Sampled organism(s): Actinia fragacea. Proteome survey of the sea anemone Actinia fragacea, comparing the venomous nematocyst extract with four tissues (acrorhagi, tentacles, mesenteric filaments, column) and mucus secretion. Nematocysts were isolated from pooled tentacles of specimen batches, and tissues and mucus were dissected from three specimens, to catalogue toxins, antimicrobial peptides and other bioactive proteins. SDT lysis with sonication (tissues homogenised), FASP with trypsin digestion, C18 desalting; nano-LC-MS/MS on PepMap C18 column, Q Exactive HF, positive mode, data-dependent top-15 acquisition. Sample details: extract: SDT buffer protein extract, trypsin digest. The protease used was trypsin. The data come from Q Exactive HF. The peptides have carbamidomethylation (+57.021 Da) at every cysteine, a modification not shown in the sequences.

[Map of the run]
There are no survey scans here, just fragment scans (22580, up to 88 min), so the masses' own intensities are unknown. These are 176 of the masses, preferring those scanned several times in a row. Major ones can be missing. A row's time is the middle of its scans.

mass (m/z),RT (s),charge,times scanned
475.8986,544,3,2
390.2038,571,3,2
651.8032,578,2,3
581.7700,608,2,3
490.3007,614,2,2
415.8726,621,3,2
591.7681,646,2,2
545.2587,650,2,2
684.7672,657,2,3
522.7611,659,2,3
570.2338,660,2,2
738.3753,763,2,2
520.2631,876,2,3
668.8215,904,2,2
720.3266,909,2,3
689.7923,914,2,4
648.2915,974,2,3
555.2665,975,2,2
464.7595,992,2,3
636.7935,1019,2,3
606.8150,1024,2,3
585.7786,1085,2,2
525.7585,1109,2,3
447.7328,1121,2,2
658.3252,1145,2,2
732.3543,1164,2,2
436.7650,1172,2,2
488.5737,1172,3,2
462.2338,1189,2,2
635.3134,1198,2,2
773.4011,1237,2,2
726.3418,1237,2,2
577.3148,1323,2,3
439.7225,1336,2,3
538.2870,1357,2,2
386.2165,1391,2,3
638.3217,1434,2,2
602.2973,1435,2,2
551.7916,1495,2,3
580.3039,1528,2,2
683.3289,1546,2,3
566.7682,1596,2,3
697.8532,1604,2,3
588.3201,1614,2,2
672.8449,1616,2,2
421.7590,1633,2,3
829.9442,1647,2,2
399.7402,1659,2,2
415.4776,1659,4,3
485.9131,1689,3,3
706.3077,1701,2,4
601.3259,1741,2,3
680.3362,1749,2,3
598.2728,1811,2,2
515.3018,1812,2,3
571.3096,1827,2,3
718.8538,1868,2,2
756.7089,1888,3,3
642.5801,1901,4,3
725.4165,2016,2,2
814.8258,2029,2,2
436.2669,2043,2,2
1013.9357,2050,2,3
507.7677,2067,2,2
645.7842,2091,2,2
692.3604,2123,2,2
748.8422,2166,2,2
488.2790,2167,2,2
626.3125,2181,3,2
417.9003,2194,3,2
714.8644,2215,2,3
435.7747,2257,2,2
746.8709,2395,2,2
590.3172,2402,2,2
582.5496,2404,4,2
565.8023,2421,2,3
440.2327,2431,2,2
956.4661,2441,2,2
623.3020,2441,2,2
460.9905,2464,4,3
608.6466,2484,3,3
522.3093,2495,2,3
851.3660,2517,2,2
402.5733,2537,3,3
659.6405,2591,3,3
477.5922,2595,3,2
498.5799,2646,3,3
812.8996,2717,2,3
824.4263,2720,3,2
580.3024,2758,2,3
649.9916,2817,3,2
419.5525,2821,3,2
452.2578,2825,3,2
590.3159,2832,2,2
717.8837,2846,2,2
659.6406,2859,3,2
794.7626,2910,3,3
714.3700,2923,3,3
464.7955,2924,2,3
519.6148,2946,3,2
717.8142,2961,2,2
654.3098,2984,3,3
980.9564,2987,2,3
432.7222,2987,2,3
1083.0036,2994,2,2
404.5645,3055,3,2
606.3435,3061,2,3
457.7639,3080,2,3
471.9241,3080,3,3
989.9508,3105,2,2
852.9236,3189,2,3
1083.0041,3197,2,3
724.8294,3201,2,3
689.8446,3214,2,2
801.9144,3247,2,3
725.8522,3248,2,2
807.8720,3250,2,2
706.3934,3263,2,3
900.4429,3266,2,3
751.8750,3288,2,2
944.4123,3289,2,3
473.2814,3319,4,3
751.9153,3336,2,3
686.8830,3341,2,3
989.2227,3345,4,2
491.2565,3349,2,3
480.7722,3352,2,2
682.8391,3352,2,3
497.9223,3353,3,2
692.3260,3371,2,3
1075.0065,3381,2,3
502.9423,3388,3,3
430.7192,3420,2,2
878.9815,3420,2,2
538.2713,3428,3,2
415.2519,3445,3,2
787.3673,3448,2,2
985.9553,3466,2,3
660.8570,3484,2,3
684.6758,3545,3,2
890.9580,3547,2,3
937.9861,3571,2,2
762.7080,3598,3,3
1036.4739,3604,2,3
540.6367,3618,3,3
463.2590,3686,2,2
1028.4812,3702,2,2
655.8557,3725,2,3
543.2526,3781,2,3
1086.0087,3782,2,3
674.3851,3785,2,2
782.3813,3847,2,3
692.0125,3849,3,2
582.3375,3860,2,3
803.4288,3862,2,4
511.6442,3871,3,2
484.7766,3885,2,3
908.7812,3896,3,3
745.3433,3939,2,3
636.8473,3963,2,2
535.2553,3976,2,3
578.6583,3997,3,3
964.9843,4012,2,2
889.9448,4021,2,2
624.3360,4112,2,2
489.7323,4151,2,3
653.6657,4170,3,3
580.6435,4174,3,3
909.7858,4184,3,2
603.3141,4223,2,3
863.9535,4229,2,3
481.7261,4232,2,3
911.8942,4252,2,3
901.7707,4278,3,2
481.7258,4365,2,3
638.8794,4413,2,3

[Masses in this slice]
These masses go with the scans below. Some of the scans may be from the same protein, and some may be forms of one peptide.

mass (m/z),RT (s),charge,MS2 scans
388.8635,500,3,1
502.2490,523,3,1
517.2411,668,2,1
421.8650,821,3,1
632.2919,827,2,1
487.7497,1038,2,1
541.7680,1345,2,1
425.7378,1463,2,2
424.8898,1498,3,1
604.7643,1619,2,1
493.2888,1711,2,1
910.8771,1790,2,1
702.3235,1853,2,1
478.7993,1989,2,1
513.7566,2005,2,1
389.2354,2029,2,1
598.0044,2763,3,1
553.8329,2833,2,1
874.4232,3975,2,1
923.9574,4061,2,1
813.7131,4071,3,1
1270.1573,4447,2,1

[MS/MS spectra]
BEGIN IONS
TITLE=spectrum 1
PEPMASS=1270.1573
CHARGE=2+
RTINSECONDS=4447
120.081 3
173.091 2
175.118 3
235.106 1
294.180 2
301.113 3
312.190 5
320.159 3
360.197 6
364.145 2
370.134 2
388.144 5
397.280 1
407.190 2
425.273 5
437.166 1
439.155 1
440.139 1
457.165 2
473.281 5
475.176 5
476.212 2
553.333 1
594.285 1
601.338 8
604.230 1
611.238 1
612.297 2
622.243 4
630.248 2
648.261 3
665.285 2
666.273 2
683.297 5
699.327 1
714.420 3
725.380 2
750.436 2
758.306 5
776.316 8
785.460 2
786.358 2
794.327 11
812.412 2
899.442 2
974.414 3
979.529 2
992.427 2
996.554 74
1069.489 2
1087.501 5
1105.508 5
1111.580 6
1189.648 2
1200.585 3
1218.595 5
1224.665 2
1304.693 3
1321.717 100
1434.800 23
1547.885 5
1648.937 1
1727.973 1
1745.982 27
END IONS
Proposed sequence: TAFSSN[Deamidated]GQPTIIPLDPNAIQLGQR
Probability correct: 0.90
Close rivals: TAFSSNGQ[Deamidated]PTIIPLDPNAIQLGQR, probability 0.10
Ion assignments (first sequence):
120.081,imm F
173.091,b(2)
175.118,y(1)
235.106,internal FS
294.180,internal PTI-H2O
301.113,internal N[Deamidated]GQ
312.190,internal PTI
320.159,b(3)
360.197,y(3)
388.144,internal SN[Deamidated]GQ
407.190,b(4)
425.273,internal PTII
437.166,internal FSSN[Deamidated]
473.281,y(4)
476.212,b(5)-H2O
601.338,y(5)
648.261,b(7)-H2O
666.273,b(7)
714.420,y(6)
776.316,b(8)-H2O
785.460,y(7)
794.327,b(8)
974.414,b(10)-H2O
979.529,y(9)-NH3
992.427,b(10)
996.554,y(9)
1087.501,b(11)-H2O
1105.508,b(11)
1111.580,y(10)
1200.585,b(12)-H2O
1218.595,b(12)
1224.665,y(11)
1304.693,y(12)-NH3
1321.717,y(12)
1434.800,y(13)
1547.885,y(14)
1648.937,y(15)
1727.973,y(16)-H2O
1745.982,y(16)

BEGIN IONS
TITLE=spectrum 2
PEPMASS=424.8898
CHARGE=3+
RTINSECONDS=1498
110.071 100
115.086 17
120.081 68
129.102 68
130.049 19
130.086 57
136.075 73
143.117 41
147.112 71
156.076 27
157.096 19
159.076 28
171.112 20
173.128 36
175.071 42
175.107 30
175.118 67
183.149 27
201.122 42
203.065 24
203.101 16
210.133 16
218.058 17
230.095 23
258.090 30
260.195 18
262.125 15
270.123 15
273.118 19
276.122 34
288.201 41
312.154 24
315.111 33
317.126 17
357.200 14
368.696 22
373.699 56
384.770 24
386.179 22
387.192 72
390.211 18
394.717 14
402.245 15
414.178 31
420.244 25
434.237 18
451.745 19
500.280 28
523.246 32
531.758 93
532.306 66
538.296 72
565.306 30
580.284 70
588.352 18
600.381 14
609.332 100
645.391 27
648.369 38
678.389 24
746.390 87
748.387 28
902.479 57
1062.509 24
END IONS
Proposed sequence: LPCGVHASYIR
Probability correct: 0.99
Ion assignments:
110.071,imm H
136.075,imm Y
175.118,y(1)
183.149,a(2)
288.201,y(2)
315.111,internal PCG
317.126,internal CGV
373.699,y(6)++
387.192,y(10)+++
414.178,internal PCGV
434.237,y(3)-NH3
451.745,y(8)++
523.246,y(9)-NH3++
531.758,y(9)++
538.296,y(4)
580.284,y(10)++
609.332,y(5)
746.390,y(6)
902.479,y(8)
1062.509,y(9)

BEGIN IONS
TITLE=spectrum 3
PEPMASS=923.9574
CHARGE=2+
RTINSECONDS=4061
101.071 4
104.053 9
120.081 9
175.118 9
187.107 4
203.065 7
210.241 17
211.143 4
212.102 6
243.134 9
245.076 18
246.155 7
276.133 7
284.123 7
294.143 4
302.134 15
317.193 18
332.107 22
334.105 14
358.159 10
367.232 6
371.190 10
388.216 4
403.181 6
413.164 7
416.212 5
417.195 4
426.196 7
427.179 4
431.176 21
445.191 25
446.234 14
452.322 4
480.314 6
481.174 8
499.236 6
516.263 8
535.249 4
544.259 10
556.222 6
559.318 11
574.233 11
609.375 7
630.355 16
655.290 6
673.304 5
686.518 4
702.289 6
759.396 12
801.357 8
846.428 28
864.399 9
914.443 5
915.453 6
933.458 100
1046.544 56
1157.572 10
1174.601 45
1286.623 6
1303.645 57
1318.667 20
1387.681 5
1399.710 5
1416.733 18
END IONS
Proposed sequence: VSDELEQLSSEALEAAR
Probability correct: 0.99
Ion assignments:
101.071,imm Q
175.118,y(1)
187.107,b(2)
203.065,internal SD
243.134,internal EL
245.076,internal DE
246.155,y(2)
284.123,b(3)-H2O
302.134,b(3)
317.193,y(3)
332.107,internal SDE
358.159,internal DEL
371.190,internal LEQ
403.181,a(4)
413.164,b(4)-H2O
416.212,internal QLSS
417.195,internal LSSE
431.176,b(4)
445.191,internal SDEL
446.234,y(4)
516.263,a(5)
544.259,b(5)
559.318,y(5)
630.355,y(6)
655.290,b(6)-H2O
673.304,b(6)
759.396,y(7)
801.357,b(7)
846.428,y(8)
914.443,b(8)
915.453,b(8) iso1
933.458,y(9)
1046.544,y(10)
1157.572,y(11)-NH3
1174.601,y(11)
1286.623,y(12)-NH3
1303.645,y(12)
1399.710,y(13)-NH3
1416.733,y(13)

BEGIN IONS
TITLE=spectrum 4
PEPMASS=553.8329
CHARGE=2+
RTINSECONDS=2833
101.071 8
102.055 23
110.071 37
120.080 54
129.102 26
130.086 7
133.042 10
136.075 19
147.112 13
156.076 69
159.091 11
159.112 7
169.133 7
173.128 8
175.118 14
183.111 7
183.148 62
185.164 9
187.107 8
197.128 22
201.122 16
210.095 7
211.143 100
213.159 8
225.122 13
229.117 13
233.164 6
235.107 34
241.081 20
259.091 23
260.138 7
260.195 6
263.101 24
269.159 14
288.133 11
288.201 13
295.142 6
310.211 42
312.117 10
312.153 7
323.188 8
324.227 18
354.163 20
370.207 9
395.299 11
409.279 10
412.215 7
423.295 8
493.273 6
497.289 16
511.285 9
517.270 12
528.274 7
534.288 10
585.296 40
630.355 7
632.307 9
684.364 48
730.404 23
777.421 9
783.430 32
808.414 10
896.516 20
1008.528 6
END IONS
Proposed sequence: IPLVVGGTTLH
Probability correct: 0.99
Ion assignments:
110.071,imm H
156.076,y(1)
183.148,a(2)
185.164,internal LV-CO
211.143,b(2)
213.159,internal LV
269.159,y(2)
310.211,internal PLV
324.227,b(3)
370.207,y(3)
395.299,a(4)
409.279,internal PLVV
423.295,b(4)
497.289,y(10)++
528.274,y(5)
585.296,y(6)
684.364,y(7)
783.430,y(8)
896.516,y(9)

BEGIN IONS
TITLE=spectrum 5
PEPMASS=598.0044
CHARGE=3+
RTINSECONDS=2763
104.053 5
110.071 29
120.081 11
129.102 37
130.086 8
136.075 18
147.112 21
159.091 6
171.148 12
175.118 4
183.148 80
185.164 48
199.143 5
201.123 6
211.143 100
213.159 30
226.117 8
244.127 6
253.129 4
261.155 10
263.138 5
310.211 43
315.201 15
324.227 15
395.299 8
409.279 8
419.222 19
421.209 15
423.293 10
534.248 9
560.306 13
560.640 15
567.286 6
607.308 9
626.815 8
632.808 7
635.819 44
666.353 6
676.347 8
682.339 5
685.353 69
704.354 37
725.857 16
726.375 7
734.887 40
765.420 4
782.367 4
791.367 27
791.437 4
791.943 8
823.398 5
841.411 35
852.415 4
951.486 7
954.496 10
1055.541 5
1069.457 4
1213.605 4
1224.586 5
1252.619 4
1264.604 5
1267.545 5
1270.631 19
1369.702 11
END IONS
Compared with scan 4, this peptide measures about 685.34 Da heavier. Recurring here: that scan's b(2), b(3) and b(4). Moved by the same mass: that scan's y(1) to 841.411 (y(8) here), y(2) to 954.496 (y(9) here), y(3) to 1055.541 (y(10) here), y(5) to 1213.605 (y(12) here), y(6) to 1270.631 (y(13) here).
Proposed sequence: IPLVVGGTTLHGIDGTNK
Probability correct: 0.99
Ion assignments:
110.071,imm H
129.102,y(1)-H2O
130.086,y(1)-NH3
147.112,y(1)
171.148,internal VV-CO
183.148,a(2)
185.164,internal LV-CO
199.143,internal VV
211.143,b(2)
213.159,internal LV
244.127,y(2)-NH3
261.155,y(2)
310.211,internal PLV
324.227,b(3)
395.299,a(4)
409.279,internal PLVV
419.222,y(4)
421.209,y(8)++
423.293,b(4)
534.248,y(5)
560.306,y(17)+++
560.640,y(17)+++ iso1
607.308,y(12)++
626.815,y(13)-H2O++
635.819,y(13)++
676.347,y(14)-H2O++
685.353,y(14)++
704.354,y(7)
726.375,y(15)-NH3++
734.887,y(15)++
791.437,y(16)++
791.943,y(16)++ iso1
823.398,y(8)-H2O
841.411,y(8)
954.496,y(9)
1055.541,y(10)
1213.605,y(12)
1252.619,y(13)-H2O
1270.631,y(13)
1369.702,y(14)

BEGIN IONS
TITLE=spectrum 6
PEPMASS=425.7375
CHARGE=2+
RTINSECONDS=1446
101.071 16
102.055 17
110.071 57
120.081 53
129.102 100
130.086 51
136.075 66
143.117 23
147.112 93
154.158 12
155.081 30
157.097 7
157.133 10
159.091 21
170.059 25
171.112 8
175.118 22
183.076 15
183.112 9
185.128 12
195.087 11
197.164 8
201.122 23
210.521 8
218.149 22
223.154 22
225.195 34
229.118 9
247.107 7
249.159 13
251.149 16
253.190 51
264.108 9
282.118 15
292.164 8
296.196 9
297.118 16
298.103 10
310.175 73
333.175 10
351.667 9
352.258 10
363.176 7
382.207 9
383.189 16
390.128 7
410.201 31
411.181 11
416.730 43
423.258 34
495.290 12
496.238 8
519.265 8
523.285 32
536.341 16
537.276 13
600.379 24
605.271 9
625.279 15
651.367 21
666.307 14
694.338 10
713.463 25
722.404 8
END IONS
Proposed sequence: QADLLYK
Probability correct: 0.98
Ion assignments:
101.071,a(1)
129.102,y(1)-H2O
130.086,y(1)-NH3
136.075,imm Y
147.112,y(1)
183.076,b(2)-NH3
292.164,y(2)-H2O
297.118,b(3)-H2O
298.103,b(3)-NH3
310.175,y(2)
410.201,b(4)-H2O
411.181,b(4)-NH3
416.730,p-H2O++
423.258,y(3)
523.285,b(5)-H2O
536.341,y(4)
651.367,y(5)
722.404,y(6)

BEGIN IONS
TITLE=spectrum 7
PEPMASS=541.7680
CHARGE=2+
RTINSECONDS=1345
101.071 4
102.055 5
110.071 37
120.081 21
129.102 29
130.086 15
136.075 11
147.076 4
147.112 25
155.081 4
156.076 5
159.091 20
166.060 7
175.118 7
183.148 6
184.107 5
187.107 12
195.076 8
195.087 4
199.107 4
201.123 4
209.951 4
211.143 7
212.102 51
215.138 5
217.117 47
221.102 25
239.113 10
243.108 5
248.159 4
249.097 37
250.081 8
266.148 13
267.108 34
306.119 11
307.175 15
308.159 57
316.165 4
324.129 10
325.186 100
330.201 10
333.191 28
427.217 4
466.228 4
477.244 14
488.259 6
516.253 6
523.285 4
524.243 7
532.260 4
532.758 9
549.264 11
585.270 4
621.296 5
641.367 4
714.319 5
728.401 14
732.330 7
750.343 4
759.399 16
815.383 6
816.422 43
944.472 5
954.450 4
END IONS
Proposed sequence: EHGPLSEWK
Probability correct: 0.99
Ion assignments:
102.055,a(1)
110.071,imm H
129.102,y(1)-H2O
130.086,y(1)-NH3
147.112,y(1)
159.091,imm W
239.113,a(2)
249.097,b(2)-H2O
267.108,b(2)
306.119,b(3)-H2O
316.165,y(2)-NH3
324.129,b(3)
333.191,y(2)
427.217,internal PLSE
477.244,y(8)++
516.253,b(5)-H2O
532.758,p-H2O++
549.264,y(4)
621.296,b(6)
732.330,b(7)-H2O
750.343,b(7)
759.399,y(6)
816.422,y(7)

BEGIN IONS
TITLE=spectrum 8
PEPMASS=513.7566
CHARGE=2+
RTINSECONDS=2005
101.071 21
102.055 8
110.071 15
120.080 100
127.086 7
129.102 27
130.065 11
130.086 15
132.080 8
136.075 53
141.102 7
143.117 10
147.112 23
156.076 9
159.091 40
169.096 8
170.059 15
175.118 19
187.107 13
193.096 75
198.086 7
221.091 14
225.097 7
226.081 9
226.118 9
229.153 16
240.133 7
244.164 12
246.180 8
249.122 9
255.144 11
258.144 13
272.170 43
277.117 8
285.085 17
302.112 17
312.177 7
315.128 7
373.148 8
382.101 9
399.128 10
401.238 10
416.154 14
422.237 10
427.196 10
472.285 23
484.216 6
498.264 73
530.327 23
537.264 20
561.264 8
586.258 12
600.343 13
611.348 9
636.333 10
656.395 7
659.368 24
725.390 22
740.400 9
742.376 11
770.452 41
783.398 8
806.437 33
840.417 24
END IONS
Proposed sequence: WDNIPEPR
Probability correct: 0.99
Ion assignments:
102.055,imm E
159.091,imm W
175.118,y(1)
255.144,y(2)-NH3
272.170,y(2)
302.112,b(2)
399.128,b(3)-NH3
416.154,b(3)
498.264,y(4)
611.348,y(5)
725.390,y(6)
840.417,y(7)

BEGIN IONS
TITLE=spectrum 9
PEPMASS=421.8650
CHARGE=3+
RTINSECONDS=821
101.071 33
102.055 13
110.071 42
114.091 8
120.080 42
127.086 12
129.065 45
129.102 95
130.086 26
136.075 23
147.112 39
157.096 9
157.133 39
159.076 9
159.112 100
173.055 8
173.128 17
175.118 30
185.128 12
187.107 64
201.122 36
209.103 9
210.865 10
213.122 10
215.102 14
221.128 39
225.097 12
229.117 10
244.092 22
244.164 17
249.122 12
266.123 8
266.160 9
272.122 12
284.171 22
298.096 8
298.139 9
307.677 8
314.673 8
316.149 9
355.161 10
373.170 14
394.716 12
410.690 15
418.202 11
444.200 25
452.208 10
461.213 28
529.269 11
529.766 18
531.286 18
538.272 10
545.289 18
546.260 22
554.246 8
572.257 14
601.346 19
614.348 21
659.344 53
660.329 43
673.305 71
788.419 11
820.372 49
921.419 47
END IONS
Proposed sequence: AGDVTFTQCHK
Probability correct: 0.99
Ion assignments:
101.071,a(2)
110.071,imm H
120.080,imm F
129.065,b(2)
129.102,y(1)-H2O
130.086,y(1)-NH3
147.112,y(1)
244.092,b(3)
266.160,y(2)-H2O
272.122,internal GDV
284.171,y(2)
298.139,internal DVT-H2O
316.149,internal DVT
373.170,internal GDVT
410.690,y(6)++
452.208,y(7)-H2O++
461.213,y(7)++
554.246,y(4)-H2O
572.257,y(4)
673.305,y(5)
820.372,b(8)
921.419,y(7)

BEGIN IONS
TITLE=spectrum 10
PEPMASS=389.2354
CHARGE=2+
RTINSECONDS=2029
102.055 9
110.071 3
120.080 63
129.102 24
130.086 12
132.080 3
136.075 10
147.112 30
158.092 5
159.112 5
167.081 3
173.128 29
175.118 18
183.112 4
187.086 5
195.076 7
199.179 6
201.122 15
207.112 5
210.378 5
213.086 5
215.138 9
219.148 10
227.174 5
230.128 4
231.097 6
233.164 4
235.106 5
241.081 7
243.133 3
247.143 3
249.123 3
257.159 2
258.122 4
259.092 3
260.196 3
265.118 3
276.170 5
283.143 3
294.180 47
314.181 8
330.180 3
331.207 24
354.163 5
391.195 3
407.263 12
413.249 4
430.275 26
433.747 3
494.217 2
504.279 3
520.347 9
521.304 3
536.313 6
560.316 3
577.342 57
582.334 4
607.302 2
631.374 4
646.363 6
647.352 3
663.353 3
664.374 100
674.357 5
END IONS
Proposed sequence: ISFVGVR
Probability correct: 0.99
Ion assignments:
120.080,imm F
158.092,y(1)-NH3
173.128,a(2)
175.118,y(1)
183.112,b(2)-H2O
201.122,b(2)
207.112,internal SF-CO
219.148,internal FV-CO
235.106,internal SF
247.143,internal FV
257.159,y(2)-NH3
314.181,y(3)-NH3
330.180,b(3)-H2O
331.207,y(3)
391.195,internal SFVG
413.249,y(4)-NH3
430.275,y(4)
504.279,b(5)
560.316,y(5)-NH3
577.342,y(5)
646.363,y(6)-H2O
647.352,y(6)-NH3
664.374,y(6)

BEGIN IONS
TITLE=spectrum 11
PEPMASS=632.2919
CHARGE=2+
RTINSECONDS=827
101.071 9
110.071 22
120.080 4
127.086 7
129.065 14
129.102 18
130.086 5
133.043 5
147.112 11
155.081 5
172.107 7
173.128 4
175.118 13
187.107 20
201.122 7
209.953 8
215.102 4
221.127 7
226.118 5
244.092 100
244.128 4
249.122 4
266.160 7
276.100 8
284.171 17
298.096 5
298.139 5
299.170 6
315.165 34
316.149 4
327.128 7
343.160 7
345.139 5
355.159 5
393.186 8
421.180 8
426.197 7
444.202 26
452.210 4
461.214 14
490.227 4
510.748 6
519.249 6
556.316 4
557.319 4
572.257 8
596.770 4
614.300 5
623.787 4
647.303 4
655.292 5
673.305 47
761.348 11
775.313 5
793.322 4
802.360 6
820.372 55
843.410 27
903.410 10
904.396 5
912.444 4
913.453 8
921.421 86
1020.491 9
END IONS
Same neutral mass as scan 9, at another charge and at about the same time. Recurring here: scan 9's b(3), b(8), y(1), y(2), y(4), y(5), y(7) and y(7)++.
Proposed sequence: AGDVTFTQCHK
Probability correct: 0.99
Ion assignments:
101.071,a(2)
110.071,imm H
120.080,imm F
129.065,b(2)
129.102,y(1)-H2O
130.086,y(1)-NH3
133.043,imm C(cam)
147.112,y(1)
173.128,internal VT-CO
187.107,internal DV-CO
201.122,internal VT
215.102,internal DV
221.127,internal TF-CO
244.092,b(3)
249.122,internal TF
266.160,y(2)-H2O
284.171,y(2)
298.096,internal CH
298.139,internal DVT-H2O
315.165,a(4)
316.149,internal DVT
343.160,b(4)
426.197,b(5)-H2O
444.202,b(5)
452.210,y(7)-H2O++
461.214,y(7)++
510.748,y(8)++
572.257,y(4)
596.770,y(10)++
655.292,y(5)-H2O
673.305,y(5)
820.372,b(8)
903.410,y(7)-H2O
904.396,y(7)-NH3
921.421,y(7)
1020.491,y(8)

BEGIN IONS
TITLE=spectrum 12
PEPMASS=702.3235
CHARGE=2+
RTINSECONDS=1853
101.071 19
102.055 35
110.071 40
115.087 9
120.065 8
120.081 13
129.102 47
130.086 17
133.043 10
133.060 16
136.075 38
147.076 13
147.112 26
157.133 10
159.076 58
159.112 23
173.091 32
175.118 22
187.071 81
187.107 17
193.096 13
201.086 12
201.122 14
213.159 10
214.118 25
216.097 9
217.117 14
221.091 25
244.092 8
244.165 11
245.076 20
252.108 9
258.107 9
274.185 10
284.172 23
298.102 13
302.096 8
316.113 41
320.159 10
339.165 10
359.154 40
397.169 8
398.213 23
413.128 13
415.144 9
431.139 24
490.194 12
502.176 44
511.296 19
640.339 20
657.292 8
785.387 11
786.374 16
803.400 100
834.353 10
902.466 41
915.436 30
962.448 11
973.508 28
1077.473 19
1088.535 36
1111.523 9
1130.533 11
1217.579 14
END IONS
Proposed sequence: DAEDAVYELNHK
Probability correct: 0.99
Ion assignments:
102.055,imm E
110.071,imm H
129.102,y(1)-H2O
130.086,y(1)-NH3
136.075,imm Y
147.112,y(1)
159.076,a(2)
173.091,internal AE-CO
187.071,b(2)
201.086,internal AE
245.076,internal ED
252.108,internal NH
284.172,y(2)
298.102,b(3)-H2O
316.113,b(3)
398.213,y(3)
413.128,b(4)-H2O
431.139,b(4)
502.176,b(5)
511.296,y(4)
640.339,y(5)
785.387,y(6)-H2O
786.374,y(6)-NH3
803.400,y(6)
902.466,y(7)
973.508,y(8)
1088.535,y(9)
1217.579,y(10)

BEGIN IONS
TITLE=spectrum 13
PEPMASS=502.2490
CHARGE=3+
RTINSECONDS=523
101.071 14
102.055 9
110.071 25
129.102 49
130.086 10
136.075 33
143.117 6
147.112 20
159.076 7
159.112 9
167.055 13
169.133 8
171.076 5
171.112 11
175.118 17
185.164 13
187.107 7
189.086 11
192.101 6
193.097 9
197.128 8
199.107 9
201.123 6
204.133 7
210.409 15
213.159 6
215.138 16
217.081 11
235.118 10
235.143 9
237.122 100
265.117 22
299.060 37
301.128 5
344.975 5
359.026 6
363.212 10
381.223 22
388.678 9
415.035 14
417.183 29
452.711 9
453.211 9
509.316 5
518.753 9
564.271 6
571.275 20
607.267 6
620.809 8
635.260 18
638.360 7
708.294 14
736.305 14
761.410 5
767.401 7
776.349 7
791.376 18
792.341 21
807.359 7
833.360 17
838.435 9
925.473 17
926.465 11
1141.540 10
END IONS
Proposed sequence: TYVSESAEEKPHK
Probability correct: 0.99
Ion assignments:
102.055,imm E
110.071,imm H
129.102,y(1)-H2O
130.086,y(1)-NH3
136.075,imm Y
147.112,y(1)
237.122,a(2)
265.117,b(2)
363.212,y(3)-H2O
381.223,y(3)
509.316,y(4)
518.753,y(9)-H2O++
571.275,y(10)++
620.809,y(11)++
638.360,y(5)
767.401,y(6)
838.435,y(7)
925.473,y(8)
1141.540,y(10)

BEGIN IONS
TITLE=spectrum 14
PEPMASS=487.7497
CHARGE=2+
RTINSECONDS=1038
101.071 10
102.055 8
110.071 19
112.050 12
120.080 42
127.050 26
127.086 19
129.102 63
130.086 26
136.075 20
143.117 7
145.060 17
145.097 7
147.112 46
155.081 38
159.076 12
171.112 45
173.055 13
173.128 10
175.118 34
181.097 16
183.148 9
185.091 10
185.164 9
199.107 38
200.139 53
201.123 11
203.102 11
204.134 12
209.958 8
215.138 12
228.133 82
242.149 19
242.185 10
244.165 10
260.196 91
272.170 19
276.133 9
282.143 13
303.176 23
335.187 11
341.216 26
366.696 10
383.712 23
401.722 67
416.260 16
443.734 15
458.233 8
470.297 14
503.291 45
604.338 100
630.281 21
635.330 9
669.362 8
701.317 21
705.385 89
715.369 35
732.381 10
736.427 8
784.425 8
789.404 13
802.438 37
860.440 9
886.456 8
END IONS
Proposed sequence: GDPTTSLGAR
Probability correct: 0.99
Ion assignments:
145.060,a(2)
173.055,b(2)
175.118,y(1)
242.149,internal LGA
303.176,y(3)
401.722,y(8)++
416.260,y(4)
503.291,y(5)
604.338,y(6)
705.385,y(7)
784.425,y(8)-H2O
802.438,y(8)

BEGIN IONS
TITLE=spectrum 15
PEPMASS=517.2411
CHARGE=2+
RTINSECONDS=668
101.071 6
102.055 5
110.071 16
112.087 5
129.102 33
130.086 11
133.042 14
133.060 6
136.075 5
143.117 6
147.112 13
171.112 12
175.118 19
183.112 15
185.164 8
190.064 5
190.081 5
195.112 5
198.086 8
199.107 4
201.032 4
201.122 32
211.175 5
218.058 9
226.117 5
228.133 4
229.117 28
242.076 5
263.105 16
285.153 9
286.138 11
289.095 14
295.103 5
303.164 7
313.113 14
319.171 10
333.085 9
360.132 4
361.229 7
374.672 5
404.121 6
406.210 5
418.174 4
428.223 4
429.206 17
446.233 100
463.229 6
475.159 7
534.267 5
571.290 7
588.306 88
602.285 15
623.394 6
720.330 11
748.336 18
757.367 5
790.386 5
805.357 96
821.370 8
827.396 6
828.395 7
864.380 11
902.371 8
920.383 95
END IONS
Proposed sequence: IDGCAAPSSR
Probability correct: 0.99
Ion assignments:
112.087,imm R-NH3
133.042,imm C(cam)
175.118,y(1)
190.064,internal GC-CO
201.122,a(2)
218.058,internal GC
229.117,b(2)
286.138,b(3)
289.095,internal GCA
333.085,internal DGC
360.132,internal GCAA
374.672,y(7)++
404.121,internal DGCA
428.223,y(4)-H2O
429.206,y(4)-NH3
446.233,y(4)
588.306,y(6)
748.336,y(7)
805.357,y(8)
902.371,y(9)-H2O
920.383,y(9)

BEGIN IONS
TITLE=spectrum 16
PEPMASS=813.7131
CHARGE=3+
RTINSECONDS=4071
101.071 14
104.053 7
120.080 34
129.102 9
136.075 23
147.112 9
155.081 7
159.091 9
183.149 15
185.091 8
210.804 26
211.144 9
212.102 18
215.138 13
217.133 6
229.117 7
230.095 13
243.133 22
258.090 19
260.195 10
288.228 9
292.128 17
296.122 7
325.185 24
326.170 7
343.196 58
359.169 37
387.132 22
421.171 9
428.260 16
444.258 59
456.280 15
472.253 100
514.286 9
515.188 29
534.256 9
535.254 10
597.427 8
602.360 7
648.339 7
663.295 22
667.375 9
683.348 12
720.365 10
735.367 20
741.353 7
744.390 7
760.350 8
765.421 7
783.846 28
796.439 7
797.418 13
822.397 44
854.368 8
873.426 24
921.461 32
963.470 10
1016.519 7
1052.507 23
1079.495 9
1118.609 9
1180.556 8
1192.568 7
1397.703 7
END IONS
Proposed sequence: LEYQEPIPCEQMVSSLCDLK
Probability correct: 0.99
Ion assignments:
101.071,imm Q
104.053,imm M
129.102,y(1)-H2O
136.075,imm Y
147.112,y(1)
215.138,a(2)
243.133,b(2)
260.195,y(2)
387.132,internal PCE
421.171,internal EYQ
515.188,internal PCEQ
534.256,b(4)
535.254,y(4)
648.339,y(5)
663.295,b(5)
735.367,y(6)
760.350,b(6)
783.846,y(13)++
822.397,y(7)
873.426,b(7)
921.461,y(8)
1052.507,y(9)
1180.556,y(10)

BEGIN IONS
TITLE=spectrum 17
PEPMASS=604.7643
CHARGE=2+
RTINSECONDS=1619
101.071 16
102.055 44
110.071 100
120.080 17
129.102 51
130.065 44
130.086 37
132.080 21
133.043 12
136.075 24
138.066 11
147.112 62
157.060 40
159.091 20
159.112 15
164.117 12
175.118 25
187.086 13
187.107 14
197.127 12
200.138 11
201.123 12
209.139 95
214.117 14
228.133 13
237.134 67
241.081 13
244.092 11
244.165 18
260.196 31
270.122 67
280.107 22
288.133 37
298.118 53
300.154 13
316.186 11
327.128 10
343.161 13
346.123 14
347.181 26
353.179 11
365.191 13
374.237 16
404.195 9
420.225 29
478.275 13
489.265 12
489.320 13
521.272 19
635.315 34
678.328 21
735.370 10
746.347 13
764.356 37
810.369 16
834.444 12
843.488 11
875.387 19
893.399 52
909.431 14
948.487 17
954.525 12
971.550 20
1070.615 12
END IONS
Proposed sequence: EWEENTCLK
Probability correct: 0.99
Ion assignments:
102.055,a(1)
129.102,y(1)-H2O
130.086,y(1)-NH3
133.043,imm C(cam)
147.112,y(1)
159.091,imm W
260.196,y(2)
288.133,a(2)
298.118,b(2)-H2O
420.225,y(3)
521.272,y(4)
635.315,y(5)
746.347,y(6)-H2O
764.356,y(6)
875.387,y(7)-H2O
893.399,y(7)

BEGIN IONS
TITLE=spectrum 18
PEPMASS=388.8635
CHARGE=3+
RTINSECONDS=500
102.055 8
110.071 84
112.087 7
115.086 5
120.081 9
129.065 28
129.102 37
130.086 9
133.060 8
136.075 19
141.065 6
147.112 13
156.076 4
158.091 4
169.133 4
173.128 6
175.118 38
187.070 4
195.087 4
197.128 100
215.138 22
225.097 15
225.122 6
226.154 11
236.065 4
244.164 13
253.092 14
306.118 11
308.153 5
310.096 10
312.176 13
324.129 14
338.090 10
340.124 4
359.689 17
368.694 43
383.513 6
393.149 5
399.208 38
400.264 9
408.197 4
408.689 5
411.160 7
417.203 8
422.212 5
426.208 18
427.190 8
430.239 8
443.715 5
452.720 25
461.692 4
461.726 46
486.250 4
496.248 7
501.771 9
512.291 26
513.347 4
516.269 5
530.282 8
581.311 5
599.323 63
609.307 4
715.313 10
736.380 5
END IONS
Proposed sequence: EIADHSISHR
Probability correct: 0.99
Ion assignments:
102.055,a(1)
110.071,imm H
112.087,imm R-NH3
158.091,y(1)-NH3
175.118,y(1)
187.070,internal AD
215.138,a(2)
225.097,internal HS
225.122,b(2)-H2O
253.092,internal DH
308.153,y(8)+++
312.176,y(2)
324.129,internal ADH
340.124,internal DHS
359.689,y(6)-H2O++
368.694,y(6)++
399.208,y(3)
411.160,internal ADHS
417.203,y(7)-H2O++
426.208,y(7)++
452.720,y(8)-H2O++
461.726,y(8)++
512.291,y(4)
581.311,y(5)-H2O
599.323,y(5)
736.380,y(6)

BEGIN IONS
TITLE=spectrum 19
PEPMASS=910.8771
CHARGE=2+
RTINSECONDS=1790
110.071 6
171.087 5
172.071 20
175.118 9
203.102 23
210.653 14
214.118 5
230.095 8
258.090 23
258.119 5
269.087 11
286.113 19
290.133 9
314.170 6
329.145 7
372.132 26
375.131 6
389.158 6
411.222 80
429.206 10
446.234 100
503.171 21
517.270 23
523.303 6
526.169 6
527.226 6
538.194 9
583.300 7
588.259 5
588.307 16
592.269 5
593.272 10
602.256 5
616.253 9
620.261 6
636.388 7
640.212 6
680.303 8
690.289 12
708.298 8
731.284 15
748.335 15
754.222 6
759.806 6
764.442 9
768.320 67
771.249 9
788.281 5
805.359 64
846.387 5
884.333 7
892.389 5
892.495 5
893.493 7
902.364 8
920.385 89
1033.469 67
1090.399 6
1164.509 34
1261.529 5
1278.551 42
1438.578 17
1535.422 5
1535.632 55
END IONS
Compared with scan 15, this peptide measures about 787.27 Da heavier. Shared peaks include that scan's y(1), y(4), y(6), y(7), y(8) and y(9). Moved by the same mass, divided by the ion's charge: that scan's y(7)++ to 768.320 (y(14)++ here).
Proposed sequence: NGNPCNMIDGCAAPSSR
Probability correct: 0.99
Ion assignments:
172.071,b(2)
175.118,y(1)
230.095,internal PC-CO
258.090,internal PC
258.119,a(3)
269.087,b(3)-NH3
286.113,b(3)
372.132,internal NPC
429.206,y(4)-NH3
446.234,y(4)
503.171,internal PCNM
517.270,y(5)
526.169,b(5)-NH3
588.307,y(6)
616.253,internal PCNMI
640.212,b(6)-NH3
731.284,internal PCNMID
748.335,y(7)
759.806,y(14)-NH3++
768.320,y(14)++
771.249,b(7)-NH3
788.281,b(7)
805.359,y(8)
884.333,b(8)-NH3
902.364,p-NH3++
920.385,y(9)
1033.469,y(10)
1164.509,y(11)
1261.529,y(12)-NH3
1278.551,y(12)
1438.578,y(13)
1535.632,y(14)

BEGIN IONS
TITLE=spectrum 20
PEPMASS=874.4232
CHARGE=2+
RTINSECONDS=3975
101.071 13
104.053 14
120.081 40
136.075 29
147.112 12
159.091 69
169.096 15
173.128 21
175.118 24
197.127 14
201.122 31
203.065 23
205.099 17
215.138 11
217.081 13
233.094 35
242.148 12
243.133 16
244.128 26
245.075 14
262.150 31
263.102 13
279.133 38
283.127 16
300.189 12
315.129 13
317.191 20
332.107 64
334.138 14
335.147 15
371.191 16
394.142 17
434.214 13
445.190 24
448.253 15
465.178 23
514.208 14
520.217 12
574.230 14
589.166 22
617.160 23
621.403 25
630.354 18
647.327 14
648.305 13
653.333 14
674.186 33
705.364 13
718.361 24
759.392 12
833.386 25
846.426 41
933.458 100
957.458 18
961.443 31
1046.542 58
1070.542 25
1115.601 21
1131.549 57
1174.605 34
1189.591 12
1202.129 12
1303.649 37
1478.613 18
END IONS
Against scan 3, this peptide measures about 99.07 Da lighter. Recurring here: that scan's y(3), y(6), y(7), y(8), y(9), y(10), y(11) and y(12). Shifted by that mass: that scan's b(3) to 203.065 (b(2) here), b(4) to 332.107 (b(3) here), b(5) to 445.190 (b(4) here), b(6) to 574.230 (b(5) here).
Proposed sequence: SDELEQLSSEALEAAR
Probability correct: 0.99
Ion assignments:
101.071,imm Q
175.118,y(1)
203.065,b(2)
317.191,y(3)
332.107,b(3)
371.191,internal LEQ
445.190,b(4)
574.230,b(5)
630.354,y(6)
759.392,y(7)
846.426,y(8)
933.458,y(9)
1046.542,y(10)
1174.605,y(11)
1303.649,y(12)

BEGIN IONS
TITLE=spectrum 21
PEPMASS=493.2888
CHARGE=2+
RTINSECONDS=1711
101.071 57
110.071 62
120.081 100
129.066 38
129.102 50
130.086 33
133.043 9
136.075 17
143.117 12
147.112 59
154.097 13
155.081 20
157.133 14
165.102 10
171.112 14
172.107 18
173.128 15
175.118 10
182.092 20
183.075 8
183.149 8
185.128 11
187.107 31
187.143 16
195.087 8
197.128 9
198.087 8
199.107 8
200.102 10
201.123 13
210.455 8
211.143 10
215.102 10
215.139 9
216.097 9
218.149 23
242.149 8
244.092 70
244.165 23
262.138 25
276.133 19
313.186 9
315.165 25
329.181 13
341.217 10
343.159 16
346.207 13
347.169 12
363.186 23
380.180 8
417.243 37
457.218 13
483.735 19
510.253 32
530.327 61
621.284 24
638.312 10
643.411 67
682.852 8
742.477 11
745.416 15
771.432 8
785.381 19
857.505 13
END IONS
Proposed sequence: GADVILAQAK
Probability correct: 0.99
Ion assignments:
101.071,a(2)
129.066,b(2)
129.102,y(1)-H2O
130.086,y(1)-NH3
147.112,y(1)
201.123,y(2)-NH3
216.097,a(3)
218.149,y(2)
244.092,b(3)
313.186,internal LAQ
315.165,a(4)
329.181,y(3)-NH3
343.159,b(4)
346.207,y(3)
417.243,y(4)
530.327,y(5)
643.411,y(6)
742.477,y(7)
857.505,y(8)

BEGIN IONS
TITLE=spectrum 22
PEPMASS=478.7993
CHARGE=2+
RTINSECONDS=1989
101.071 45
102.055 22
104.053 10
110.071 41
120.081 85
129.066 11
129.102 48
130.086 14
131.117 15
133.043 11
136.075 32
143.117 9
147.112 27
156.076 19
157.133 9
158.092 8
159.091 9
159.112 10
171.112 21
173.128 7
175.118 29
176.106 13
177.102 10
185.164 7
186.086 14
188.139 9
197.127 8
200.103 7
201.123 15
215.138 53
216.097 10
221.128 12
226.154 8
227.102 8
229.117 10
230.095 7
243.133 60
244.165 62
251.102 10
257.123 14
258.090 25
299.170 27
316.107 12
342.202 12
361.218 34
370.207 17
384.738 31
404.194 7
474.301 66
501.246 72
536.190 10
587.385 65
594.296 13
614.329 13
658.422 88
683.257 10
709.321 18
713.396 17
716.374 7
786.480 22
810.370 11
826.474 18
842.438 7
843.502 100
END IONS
Proposed sequence: IGQAIISVR
Probability correct: 0.99
Ion assignments:
101.071,imm Q
143.117,a(2)
158.092,y(1)-NH3
171.112,b(2)
175.118,y(1)
257.123,internal GQA
299.170,b(3)
361.218,y(3)
370.207,b(4)
384.738,y(7)-H2O++
474.301,y(4)
587.385,y(5)
658.422,y(6)
786.480,y(7)
826.474,y(8)-NH3
843.502,y(8)

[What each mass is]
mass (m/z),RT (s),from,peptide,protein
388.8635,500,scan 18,EIADHSISHR,Uncharacterized protein LOC116302668 (A0A6P8IM20)
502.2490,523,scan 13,TYVSESAEEKPHK,Beta-arrestin-1-like isoform X1 (A0A6P8IEZ3)
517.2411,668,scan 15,IDGCAAPSSR,Uncharacterized protein LOC116302668 (A0A6P8IM20)
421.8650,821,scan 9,AGDVTFTQCHK,Serine-arginine protein 55-like (A0A6P8IXE9)
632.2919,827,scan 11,AGDVTFTQCHK,Serine-arginine protein 55-like (A0A6P8IXE9)
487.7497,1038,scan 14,GDPTTSLGAR,Metalloendopeptidase (A0A6P8HLH9)
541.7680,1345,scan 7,EHGPLSEWK,60S ribosomal protein L10-like (A0A6P8J675)
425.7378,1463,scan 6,QADLLYK,Metalloendopeptidase (A0A6P8HLH9)
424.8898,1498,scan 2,LPCGVHASYIR,60S ribosomal protein L10-like (A0A6P8J675)
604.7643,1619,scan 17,EWEENTCLK,Metalloendopeptidase (A0A6P8HLH9)
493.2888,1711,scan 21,GADVILAQAK,hydroxymethylbilane synthase (A0A6P8HTS0)
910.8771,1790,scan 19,NGNPCNMIDGCAAPSSR,Uncharacterized protein LOC116302668 (A0A6P8IM20)
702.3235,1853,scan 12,DAEDAVYELNHK,Serine-arginine protein 55-like (A0A6P8IXE9)
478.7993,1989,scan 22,IGQAIISVR,60S ribosomal protein L10-like (A0A6P8J675)
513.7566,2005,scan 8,WDNIPEPR,Metalloendopeptidase (A0A6P8HLH9)
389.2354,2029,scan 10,ISFVGVR,Metalloendopeptidase (A0A6P8HLH9)
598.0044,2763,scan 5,IPLVVGGTTLHGIDGTNK,Tubby-like protein (A0A6P8IGP4)
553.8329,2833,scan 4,IPLVVGGTTLH,Tubby-like protein (A0A6P8IGP4)
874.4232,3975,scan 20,SDELEQLSSEALEAAR,60S ribosomal protein L10-like (A0A6P8J675)
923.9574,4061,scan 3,VSDELEQLSSEALEAAR,60S ribosomal protein L10-like (A0A6P8J675)
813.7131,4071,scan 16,LEYQEPIPCEQMVSSLCDLK,Proteasome subunit alpha type (A0A6P8HWG9)
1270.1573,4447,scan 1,TAFSSN[Deamidated]GQPTIIPLDPNAIQLGQR (site uncertain),Metalloendopeptidase (A0A6P8HLH9)

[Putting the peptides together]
- Scans 1, 6, 8, 10, 14 and 17: 6 peptides of Metalloendopeptidase (LOC116293897, A0A6P8HLH9, Actinia tenebrosa). These scans cover residues 49-58, 97-105, 176-183, 213-236, 246-252 and 410-416 of its 436 residues.
- Scans 2, 3, 7, 20 and 22: 5 peptides of 60S ribosomal protein L10-like (LOC116308881, A0A6P8J675, Actinia tenebrosa). These scans cover residues 53-69, 131-139 and 191-210 of its 214 residues.
- Scans 4 and 5: 2 peptides of Tubby-like protein (LOC116301038, A0A6P8IGP4, Actinia tenebrosa). These scans cover residues 74-91 of its 465 residues.
- Scans 9, 11 and 12: 2 peptides of Serine-arginine protein 55-like (LOC116306158, A0A6P8IXE9, Actinia tenebrosa). These scans cover residues 52-63 and 135-145 of its 245 residues.
- Scans 15, 18 and 19: 3 peptides of Uncharacterized protein LOC116302668 (LOC116302668, A0A6P8IM20, Actinia tenebrosa). These scans cover residues 117-126 and 240-256 of its 382 residues.